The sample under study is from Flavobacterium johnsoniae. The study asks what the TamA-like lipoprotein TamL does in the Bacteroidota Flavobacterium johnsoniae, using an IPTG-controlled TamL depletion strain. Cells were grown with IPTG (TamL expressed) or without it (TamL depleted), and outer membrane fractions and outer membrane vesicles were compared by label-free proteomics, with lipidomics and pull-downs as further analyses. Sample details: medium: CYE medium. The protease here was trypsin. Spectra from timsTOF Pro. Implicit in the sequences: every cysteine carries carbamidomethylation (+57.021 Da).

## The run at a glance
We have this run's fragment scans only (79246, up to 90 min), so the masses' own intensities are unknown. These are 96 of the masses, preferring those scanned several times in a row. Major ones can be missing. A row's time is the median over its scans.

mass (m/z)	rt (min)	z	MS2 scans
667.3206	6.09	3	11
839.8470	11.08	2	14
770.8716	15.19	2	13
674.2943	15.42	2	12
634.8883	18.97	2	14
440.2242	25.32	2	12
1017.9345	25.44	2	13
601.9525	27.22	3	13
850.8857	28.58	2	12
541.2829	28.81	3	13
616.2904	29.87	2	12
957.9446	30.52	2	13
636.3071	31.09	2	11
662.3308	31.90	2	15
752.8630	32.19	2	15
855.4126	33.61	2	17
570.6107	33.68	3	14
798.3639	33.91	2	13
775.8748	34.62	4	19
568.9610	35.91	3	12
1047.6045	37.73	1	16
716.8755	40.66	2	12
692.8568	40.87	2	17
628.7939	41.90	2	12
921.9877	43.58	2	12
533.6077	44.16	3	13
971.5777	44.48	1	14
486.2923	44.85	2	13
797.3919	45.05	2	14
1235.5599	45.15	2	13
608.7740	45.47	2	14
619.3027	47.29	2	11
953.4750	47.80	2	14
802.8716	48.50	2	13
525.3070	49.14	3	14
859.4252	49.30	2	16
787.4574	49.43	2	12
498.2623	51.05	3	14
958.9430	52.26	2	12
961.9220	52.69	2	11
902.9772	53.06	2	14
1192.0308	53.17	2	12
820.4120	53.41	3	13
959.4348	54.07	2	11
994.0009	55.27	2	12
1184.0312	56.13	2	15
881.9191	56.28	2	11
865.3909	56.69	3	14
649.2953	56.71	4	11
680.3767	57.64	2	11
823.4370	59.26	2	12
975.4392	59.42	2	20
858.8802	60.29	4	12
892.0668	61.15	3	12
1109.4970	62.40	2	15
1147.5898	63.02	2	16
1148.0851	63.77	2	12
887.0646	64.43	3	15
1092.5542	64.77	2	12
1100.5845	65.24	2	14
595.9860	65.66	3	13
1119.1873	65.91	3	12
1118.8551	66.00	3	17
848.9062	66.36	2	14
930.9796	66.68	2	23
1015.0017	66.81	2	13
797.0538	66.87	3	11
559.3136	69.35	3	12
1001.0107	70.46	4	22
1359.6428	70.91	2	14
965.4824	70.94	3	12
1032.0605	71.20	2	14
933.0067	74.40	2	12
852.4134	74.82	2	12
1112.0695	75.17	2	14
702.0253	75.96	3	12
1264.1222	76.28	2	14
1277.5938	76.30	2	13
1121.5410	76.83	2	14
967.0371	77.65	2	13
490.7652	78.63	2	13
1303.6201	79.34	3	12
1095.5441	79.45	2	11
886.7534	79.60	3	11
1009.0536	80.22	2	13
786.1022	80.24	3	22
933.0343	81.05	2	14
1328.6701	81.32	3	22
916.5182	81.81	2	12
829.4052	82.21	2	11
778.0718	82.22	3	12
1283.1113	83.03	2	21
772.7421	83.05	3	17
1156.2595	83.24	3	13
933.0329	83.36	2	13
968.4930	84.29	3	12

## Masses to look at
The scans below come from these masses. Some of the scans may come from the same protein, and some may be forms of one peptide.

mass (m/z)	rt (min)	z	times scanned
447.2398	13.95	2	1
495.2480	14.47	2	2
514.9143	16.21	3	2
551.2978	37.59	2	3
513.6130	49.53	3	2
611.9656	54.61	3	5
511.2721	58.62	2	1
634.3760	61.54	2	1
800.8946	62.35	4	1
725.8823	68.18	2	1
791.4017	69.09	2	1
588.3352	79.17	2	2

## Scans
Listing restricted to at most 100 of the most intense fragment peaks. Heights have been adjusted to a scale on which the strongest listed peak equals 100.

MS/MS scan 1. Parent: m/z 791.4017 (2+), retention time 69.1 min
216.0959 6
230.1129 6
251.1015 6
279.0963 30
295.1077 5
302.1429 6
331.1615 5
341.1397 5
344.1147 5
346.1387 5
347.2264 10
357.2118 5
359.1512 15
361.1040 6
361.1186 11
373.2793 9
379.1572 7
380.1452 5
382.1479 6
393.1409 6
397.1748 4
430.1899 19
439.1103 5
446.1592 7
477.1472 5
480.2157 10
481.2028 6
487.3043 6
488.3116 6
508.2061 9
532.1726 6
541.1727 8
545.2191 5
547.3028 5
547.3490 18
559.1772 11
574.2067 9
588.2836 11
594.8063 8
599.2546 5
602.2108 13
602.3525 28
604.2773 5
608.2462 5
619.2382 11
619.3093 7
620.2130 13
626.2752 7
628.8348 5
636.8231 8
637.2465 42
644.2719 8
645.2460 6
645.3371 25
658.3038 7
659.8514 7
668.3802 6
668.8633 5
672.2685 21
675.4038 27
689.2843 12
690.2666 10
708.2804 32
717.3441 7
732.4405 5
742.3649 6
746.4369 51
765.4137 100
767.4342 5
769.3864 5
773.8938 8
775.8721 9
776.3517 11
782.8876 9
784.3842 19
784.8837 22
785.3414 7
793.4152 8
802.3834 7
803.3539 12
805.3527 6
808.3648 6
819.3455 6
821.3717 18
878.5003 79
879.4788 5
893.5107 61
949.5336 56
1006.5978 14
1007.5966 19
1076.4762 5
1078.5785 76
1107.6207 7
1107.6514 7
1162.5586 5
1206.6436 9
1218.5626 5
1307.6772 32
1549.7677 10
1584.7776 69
Call: MDNNTLFAQSISLK
Conf.: 99%
Other candidates: none close
Source protein: Phosphoenolpyruvate carboxykinase (ATP) (pckA, A5FK68)
Labelled peaks: 893.51 y8, 746.44 y7, 675.40 y6, 672.27 b6-NH3, 547.35 y5, 1006.60 y9, 689.28 b6, 361.12 b3, 559.18 b5-NH3, 347.23 y3, 782.89 precursor-NH3++, 659.85 y12-NH3++, 1107.65 y10, 819.35 b7-NH3, 668.38 y12++, 1218.56 b11-NH3

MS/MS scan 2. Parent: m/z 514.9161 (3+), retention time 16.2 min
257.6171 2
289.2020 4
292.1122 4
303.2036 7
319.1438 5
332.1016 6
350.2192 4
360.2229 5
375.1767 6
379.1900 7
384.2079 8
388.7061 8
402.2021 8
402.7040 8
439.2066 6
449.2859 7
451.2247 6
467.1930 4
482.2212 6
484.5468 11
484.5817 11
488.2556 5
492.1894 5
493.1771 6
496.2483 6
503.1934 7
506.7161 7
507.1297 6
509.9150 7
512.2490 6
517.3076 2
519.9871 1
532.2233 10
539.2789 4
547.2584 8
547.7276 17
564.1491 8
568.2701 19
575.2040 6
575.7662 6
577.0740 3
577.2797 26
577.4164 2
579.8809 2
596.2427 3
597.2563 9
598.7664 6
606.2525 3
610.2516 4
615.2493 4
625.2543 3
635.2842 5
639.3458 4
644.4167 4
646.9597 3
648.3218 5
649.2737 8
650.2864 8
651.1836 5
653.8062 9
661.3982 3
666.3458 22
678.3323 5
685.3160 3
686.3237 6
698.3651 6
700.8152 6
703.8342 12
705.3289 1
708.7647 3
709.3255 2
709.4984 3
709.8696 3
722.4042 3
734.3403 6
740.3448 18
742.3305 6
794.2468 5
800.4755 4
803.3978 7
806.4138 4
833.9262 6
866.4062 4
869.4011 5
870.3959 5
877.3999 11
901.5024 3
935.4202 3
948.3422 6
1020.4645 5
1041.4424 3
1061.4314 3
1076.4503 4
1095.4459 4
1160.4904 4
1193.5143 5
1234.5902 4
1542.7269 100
Call: HVIVCGHYGCGGVK
Conf.: 99%
Other candidates: none close
Source protein: Carbonic anhydrase 2 (SAMN05444388_102319, A0A1M5IZK7)
Labelled peaks: 1542.73 precursor, 577.28 y6, 666.35 b6, 740.34 y7, 547.73 y10++, 877.40 y8, 653.81 y12++, 597.26 y11++, 649.27 b12++, 402.70 b7++ isotope, 402.20 b7++, 303.20 y3, 449.29 b4, 803.40 b7, 439.21 y8++, 332.10 internal GCGG, 512.25 b9++, 360.22 y4, 648.32 b6-H2O, 1193.51 y11, 350.22 b3

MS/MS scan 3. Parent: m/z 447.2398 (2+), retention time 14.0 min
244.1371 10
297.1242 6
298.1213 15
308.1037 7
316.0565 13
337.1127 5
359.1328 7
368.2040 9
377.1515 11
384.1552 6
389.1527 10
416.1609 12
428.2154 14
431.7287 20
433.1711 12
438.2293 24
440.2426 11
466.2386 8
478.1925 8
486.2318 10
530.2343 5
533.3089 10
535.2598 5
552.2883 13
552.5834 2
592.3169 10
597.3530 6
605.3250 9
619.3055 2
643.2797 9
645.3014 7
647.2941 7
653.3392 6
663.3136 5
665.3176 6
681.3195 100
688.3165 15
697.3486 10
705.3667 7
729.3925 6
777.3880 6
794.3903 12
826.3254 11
Call: VLENAYGK
Conf.: 99%
Other candidates: none close
Source protein: Phosphate-selective porin O and P (Fjoh_0105, A5FNS6)
Labelled peaks: 681.32 y6, 438.23 y4, 428.22 internal LENA, 552.29 y5, 794.39 y7, 478.19 internal ENAY, 777.39 y7-NH3, 535.26 y5-NH3, 663.31 y6-H2O

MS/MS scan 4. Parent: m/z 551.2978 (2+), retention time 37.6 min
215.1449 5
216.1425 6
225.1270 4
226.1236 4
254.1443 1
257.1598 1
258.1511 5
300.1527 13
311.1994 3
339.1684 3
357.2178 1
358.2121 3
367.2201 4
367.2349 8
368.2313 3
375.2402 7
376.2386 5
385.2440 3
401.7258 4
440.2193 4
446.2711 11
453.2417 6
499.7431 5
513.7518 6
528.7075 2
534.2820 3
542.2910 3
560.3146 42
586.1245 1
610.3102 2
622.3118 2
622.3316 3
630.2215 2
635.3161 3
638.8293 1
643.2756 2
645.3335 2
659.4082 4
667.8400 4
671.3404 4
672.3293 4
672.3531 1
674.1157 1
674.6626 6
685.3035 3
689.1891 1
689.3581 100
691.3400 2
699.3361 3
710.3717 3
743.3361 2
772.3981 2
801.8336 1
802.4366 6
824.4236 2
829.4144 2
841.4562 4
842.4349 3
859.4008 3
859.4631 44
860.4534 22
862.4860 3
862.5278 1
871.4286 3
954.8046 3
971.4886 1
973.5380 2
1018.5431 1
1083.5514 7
Call: ELGIENATVR
Conf.: 99%
Other candidates: none close
Source protein: Phosphoenolpyruvate carboxykinase (ATP) (pckA, A5FK68)
Labelled peaks: 689.36 y6, 859.46 y8, 560.31 y5, 300.15 b3, 446.27 y4, 375.24 y3, 802.44 y7, 401.73 y7++, 672.33 y6-NH3, 671.34 y6-H2O, 841.46 y8-H2O, 225.13 b2-H2O, 842.43 y8-NH3, 358.21 y3-NH3, 542.29 b5, 357.22 y3-H2O, 257.16 y2-NH3

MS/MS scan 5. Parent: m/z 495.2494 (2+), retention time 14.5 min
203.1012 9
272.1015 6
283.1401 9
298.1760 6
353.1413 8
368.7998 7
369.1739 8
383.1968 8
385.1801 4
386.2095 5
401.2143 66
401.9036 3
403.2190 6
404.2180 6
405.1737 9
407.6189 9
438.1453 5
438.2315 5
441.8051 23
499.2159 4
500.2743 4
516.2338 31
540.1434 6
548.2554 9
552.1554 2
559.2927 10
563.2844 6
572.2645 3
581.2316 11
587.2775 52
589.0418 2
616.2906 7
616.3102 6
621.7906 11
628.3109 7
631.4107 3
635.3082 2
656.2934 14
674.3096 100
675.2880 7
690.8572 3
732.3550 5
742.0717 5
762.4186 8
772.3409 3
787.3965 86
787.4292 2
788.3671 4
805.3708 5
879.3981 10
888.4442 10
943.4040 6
Call: TTLSADPER
Conf.: 99%
Other candidates: none close
Source protein: Phosphoenolpyruvate carboxykinase (ATP) (pckA, A5FK68)
Labelled peaks: 674.31 y6, 787.40 y7, 401.21 y3, 587.28 y5, 516.23 y4, 656.29 y6-H2O, 888.44 y8, 203.10 b2, 298.18 b3-H2O, 403.22 b4, 499.22 y4-NH3

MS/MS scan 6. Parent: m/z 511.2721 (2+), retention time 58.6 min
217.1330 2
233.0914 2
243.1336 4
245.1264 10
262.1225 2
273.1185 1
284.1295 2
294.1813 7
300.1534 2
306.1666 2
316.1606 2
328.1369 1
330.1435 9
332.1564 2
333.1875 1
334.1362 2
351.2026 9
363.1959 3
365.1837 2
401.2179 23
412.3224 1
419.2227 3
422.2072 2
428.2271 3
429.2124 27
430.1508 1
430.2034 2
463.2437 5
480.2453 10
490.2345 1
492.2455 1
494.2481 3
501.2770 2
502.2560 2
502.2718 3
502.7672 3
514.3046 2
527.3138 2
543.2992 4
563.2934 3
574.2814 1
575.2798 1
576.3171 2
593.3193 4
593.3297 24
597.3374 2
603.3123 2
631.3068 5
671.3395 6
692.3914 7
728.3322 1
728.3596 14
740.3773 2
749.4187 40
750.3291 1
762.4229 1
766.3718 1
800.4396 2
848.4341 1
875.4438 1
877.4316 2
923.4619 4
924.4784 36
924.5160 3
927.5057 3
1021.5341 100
Call: PMISLEFGK
Conf.: 95%
Other candidates: none close
Source protein: Phosphate-selective porin O and P (Fjoh_0105, A5FNS6)
Labelled peaks: 1021.53 precursor, 924.48 y8, 429.21 b4, 593.33 y5, 480.25 y4, 351.20 y3, 671.34 b6, 502.77 precursor-NH3++, 502.27 precursor-H2O++, 875.44 b8

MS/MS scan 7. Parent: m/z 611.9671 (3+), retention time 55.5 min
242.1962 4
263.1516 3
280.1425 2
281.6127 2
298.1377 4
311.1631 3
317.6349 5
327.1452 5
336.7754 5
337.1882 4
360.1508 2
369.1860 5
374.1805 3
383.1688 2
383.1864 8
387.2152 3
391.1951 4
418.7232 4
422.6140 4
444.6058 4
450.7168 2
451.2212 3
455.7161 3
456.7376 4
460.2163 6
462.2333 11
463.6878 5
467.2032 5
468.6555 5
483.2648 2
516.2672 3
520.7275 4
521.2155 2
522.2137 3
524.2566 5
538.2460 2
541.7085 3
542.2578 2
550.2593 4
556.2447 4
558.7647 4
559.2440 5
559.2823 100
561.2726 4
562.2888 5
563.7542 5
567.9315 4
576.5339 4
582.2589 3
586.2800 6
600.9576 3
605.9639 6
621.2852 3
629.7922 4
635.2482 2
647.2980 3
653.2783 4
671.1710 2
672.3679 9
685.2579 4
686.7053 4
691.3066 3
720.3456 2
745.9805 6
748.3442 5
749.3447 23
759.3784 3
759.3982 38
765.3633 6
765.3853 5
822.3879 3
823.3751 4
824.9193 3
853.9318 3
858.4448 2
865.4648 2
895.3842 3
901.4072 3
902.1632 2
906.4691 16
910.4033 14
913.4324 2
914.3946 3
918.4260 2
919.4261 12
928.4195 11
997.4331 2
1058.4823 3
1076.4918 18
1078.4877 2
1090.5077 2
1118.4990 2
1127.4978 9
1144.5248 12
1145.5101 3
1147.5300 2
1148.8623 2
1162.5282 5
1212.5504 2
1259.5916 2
Call: QGTNHNLYFSLPAESR
Conf.: 99%
Other candidates: none close
Source protein: Phosphate-selective porin O and P (Fjoh_0105, A5FNS6)
Labelled peaks: 559.28 y5, 759.40 y7, 906.47 y8, 910.40 b8-H2O, 1144.52 b10-H2O, 462.23 y4, 928.42 b8, 672.37 y6, 383.19 b7++, 605.96 precursor-H2O+++, 765.36 b7, 748.34 b7-NH3, 317.63 b6-H2O++, 467.20 internal TNHN, 765.39 y13-H2O++, 1162.53 b10, 629.79 b11-NH3++, 391.20 y3, 298.14 internal PAE, 455.72 b8-H2O++, 1058.48 b9-NH3, 824.92 y14++, 374.18 b7-H2O++, 1145.51 b10-NH3, 280.14 y5++, 383.17 b4-H2O, 542.26 y5-NH3, 521.22 b5-NH3, 635.25 b6-NH3, 538.25 b5

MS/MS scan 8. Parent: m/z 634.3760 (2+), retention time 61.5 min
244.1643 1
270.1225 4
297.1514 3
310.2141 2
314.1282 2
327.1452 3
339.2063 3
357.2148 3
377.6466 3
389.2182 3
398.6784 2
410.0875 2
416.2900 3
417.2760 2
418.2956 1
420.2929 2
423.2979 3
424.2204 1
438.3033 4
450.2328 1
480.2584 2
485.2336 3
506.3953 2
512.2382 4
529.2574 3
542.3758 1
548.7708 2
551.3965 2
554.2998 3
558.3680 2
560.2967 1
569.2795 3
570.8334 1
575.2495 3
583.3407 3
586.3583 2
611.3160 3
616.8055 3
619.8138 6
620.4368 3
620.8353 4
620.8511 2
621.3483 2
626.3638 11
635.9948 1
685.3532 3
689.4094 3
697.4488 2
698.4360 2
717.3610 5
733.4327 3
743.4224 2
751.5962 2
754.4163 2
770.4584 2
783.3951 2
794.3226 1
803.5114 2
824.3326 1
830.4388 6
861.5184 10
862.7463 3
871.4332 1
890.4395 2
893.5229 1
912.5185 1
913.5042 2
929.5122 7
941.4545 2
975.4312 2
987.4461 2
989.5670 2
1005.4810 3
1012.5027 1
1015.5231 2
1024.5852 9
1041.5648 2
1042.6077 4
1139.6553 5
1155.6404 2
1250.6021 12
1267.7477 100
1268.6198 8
Call: KPLVIYFYPK
Conf.: 99%
Other candidates: none close
Source protein: thioredoxin-dependent peroxiredoxin (Fjoh_0267, A5FNA8)
Labelled peaks: 1267.75 precursor, 861.52 b7, 1024.59 b8, 929.51 y7, 830.44 y6, 1139.66 y9, 717.36 y5, 1042.61 y8, 438.30 b4, 554.30 y4, 389.22 y3-H2O, 420.29 b4-H2O, 551.40 b5, 244.16 y2

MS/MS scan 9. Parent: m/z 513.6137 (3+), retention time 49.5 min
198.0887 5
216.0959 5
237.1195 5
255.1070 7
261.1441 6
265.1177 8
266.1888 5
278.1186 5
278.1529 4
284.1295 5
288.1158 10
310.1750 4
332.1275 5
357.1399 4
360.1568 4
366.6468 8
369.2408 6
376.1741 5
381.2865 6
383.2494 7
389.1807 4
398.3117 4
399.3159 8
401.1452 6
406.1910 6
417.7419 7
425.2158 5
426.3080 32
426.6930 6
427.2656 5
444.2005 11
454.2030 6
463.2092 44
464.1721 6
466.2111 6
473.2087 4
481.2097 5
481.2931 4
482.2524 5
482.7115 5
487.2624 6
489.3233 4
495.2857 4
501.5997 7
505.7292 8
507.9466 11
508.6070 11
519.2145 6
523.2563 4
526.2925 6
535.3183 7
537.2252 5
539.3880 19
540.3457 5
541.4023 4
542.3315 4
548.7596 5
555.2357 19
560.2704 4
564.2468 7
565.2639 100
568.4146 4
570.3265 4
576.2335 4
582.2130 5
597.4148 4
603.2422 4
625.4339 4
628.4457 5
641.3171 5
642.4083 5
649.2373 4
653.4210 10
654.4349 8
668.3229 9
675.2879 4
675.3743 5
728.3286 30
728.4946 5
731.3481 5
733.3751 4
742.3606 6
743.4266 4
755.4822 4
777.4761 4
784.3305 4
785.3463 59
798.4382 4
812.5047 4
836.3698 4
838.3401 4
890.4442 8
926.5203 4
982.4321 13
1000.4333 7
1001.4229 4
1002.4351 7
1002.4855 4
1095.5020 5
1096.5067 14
Call: KIALIGGTGYTGEMK
Conf.: 90%
Other candidates: none close
Source protein: Phosphoenolpyruvate carboxykinase (ATP) (pckA, A5FK68)
Labelled peaks: 565.26 y5, 785.35 y7, 463.21 y9-H2O++, 426.31 b4, 728.33 y6, 539.39 b5, 1096.51 y11-NH3, 982.43 y10-H2O, 288.12 internal TGE, 265.12 internal YT, 1000.43 y10, 198.09 internal GGT-H2O, 216.10 internal GGT, 548.76 y11-NH3++, 1095.50 y11-H2O, 398.31 a4, 389.18 y3-H2O, 278.15 y2

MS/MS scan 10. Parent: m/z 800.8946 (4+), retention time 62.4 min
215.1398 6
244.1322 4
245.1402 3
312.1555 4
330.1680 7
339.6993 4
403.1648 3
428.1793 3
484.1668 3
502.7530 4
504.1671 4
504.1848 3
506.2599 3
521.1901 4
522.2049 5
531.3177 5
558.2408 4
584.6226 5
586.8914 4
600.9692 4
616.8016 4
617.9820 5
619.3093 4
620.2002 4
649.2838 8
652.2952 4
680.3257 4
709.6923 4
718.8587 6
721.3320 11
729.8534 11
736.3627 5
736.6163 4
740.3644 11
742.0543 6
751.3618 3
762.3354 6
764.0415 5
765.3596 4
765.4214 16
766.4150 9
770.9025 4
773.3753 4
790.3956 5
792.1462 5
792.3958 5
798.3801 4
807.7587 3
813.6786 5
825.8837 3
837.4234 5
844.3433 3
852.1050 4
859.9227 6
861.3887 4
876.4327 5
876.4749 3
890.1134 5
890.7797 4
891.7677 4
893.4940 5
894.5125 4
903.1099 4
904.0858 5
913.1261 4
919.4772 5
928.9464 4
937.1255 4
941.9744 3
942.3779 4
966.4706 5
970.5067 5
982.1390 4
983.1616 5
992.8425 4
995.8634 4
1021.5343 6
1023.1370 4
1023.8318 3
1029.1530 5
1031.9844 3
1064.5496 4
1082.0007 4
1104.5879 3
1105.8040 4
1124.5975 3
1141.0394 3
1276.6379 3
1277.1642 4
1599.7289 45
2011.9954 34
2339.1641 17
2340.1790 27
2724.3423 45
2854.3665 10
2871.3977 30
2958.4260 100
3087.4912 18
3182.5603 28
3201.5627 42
Call: LESFGDNVDVLGVHHSTGDVTQQSFDIKR
Conf.: 99%
Other candidates: none close
Source protein: Phosphate-selective porin O and P (Fjoh_0105, A5FNS6)
Labelled peaks: 2958.43 y27, 2724.34 y25, 2012.00 y18, 2871.40 y26, 2340.18 y21 isotope, 3087.49 y28, 2339.16 y21, 765.42 y6, 740.36 y27++++, 2854.37 y26-NH3, 649.28 b6, 330.17 b3, 215.14 a2, 1021.53 y8, 742.05 y20+++, 859.92 y15++, 531.32 y4, 893.49 y7, 312.16 b3-H2O, 339.70 y5++, 619.31 y16+++, 1082.00 b21-NH3++, 502.75 y8-NH3++, 876.47 y7-NH3, 1276.64 y23++, 1104.59 y9-H2O

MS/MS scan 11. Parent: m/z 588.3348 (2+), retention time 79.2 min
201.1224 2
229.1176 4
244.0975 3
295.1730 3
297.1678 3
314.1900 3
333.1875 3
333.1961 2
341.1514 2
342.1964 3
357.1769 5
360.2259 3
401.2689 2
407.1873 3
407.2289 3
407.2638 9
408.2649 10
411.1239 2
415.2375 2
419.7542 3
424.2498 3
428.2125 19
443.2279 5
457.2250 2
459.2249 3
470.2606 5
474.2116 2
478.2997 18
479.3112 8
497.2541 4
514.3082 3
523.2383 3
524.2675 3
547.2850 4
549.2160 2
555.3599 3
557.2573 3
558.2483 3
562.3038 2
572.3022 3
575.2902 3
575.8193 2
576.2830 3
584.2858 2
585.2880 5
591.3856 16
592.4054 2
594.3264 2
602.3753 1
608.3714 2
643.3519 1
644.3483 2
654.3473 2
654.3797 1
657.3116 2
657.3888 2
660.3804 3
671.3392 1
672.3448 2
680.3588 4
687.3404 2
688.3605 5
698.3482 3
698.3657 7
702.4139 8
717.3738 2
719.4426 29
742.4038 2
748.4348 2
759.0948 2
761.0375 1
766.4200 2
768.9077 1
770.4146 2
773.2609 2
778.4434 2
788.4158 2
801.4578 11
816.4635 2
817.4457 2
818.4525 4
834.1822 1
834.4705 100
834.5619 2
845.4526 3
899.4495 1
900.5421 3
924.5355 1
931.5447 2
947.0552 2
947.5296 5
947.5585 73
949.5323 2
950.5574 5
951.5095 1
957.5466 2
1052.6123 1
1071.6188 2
Call: DLLDQIAFIK
Conf.: 99%
Other candidates: none close
Source protein: 5'-deoxynucleotidase (BKM63_00415, A0A1J7CCZ2)
Labelled peaks: 834.47 y7, 947.56 y8, 719.44 y6, 428.21 internal DQIA, 478.30 y4, 591.39 y5, 407.26 y3, 702.41 y6-NH3, 698.37 b6, 470.26 internal LLDQ, 585.29 b5, 357.18 internal LDQ, 229.12 b2, 680.36 b6-H2O, 360.23 y6++, 342.20 b3, 201.12 a2, 816.46 y7-H2O, 817.45 y7-NH3, 457.23 b4, 899.45 b8-NH3

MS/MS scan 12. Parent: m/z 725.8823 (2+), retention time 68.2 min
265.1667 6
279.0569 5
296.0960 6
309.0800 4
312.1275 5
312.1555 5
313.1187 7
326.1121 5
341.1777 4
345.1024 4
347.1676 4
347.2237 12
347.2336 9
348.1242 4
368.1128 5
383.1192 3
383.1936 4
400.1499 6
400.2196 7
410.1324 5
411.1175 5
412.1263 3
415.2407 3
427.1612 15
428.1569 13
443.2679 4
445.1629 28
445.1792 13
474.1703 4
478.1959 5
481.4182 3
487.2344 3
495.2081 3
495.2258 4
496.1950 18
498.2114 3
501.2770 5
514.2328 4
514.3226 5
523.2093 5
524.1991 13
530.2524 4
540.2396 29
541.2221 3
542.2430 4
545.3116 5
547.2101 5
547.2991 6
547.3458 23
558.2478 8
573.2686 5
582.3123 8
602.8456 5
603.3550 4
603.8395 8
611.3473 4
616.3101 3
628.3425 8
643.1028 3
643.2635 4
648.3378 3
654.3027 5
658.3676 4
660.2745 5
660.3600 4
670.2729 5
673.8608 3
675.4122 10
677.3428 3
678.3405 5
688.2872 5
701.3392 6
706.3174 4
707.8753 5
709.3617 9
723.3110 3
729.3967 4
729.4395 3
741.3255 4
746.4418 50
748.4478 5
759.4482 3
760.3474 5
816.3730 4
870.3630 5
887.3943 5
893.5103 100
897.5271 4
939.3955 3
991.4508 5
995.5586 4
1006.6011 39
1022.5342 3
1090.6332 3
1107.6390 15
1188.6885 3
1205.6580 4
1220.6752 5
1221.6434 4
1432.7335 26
Against scan 1, the neutral mass is about 131.04 Da lighter. Shared peaks include scan 1's y3, y5, y6, y7, y8, y9 and y10. Shifted by that mass: that scan's b6 to 558.25 (b5 here).
Call: DNNTLFAQSISLK
Conf.: 99%
Other candidates: none close
Source protein: Phosphoenolpyruvate carboxykinase (ATP) (pckA, A5FK68)
Labelled peaks: 893.51 y8, 746.44 y7, 1006.60 y9, 540.24 b5-H2O, 445.16 b4, 547.35 y5, 1107.64 y10, 427.16 b4-H2O, 675.41 y6, 347.23 y3, 558.25 b5, 400.22 internal AQSI, 545.31 y10-H2O++, 991.45 b9, 326.11 b3-H2O, 688.29 b6-NH3, 887.39 b8-NH3, 611.35 y11++, 658.37 y6-NH3, 1090.63 y10-NH3, 541.22 b5-NH3

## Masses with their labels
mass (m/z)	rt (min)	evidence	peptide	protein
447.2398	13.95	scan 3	VLENAYGK	Phosphate-selective porin O and P (A5FNS6)
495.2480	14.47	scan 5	TTLSADPER	pckA
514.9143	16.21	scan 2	HVIVCGHYGCGGVK	Carbonic anhydrase 2 (A0A1M5IZK7)
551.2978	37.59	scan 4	ELGIENATVR	pckA
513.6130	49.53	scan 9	KIALIGGTGYTGEMK	pckA
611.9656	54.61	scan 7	QGTNHNLYFSLPAESR	Phosphate-selective porin O and P (A5FNS6)
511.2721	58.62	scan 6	PMISLEFGK	Phosphate-selective porin O and P (A5FNS6)
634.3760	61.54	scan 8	KPLVIYFYPK	thioredoxin-dependent peroxiredoxin (A5FNA8)
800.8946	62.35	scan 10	LESFGDNVDVLGVHHSTGDVTQQSFDIKR	Phosphate-selective porin O and P (A5FNS6)
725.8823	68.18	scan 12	DNNTLFAQSISLK	pckA
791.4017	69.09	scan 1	MDNNTLFAQSISLK	pckA
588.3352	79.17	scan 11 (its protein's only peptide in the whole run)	DLLDQIAFIK	5'-deoxynucleotidase (A0A1J7CCZ2) (rests on one peptide)

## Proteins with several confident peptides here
- Scans 1, 4, 5, 9 and 12: 5 peptides of Phosphoenolpyruvate carboxykinase (ATP) (pckA, A5FK68). These scans cover residues 1-24, 186-200 and 244-252 of its 534 residues.
- Scans 3, 6, 7 and 10: 4 peptides of Phosphate-selective porin O and P (Fjoh_0105, A5FNS6). These scans cover residues 52-80, 112-119, 266-281 and 336-344 of its 382 residues.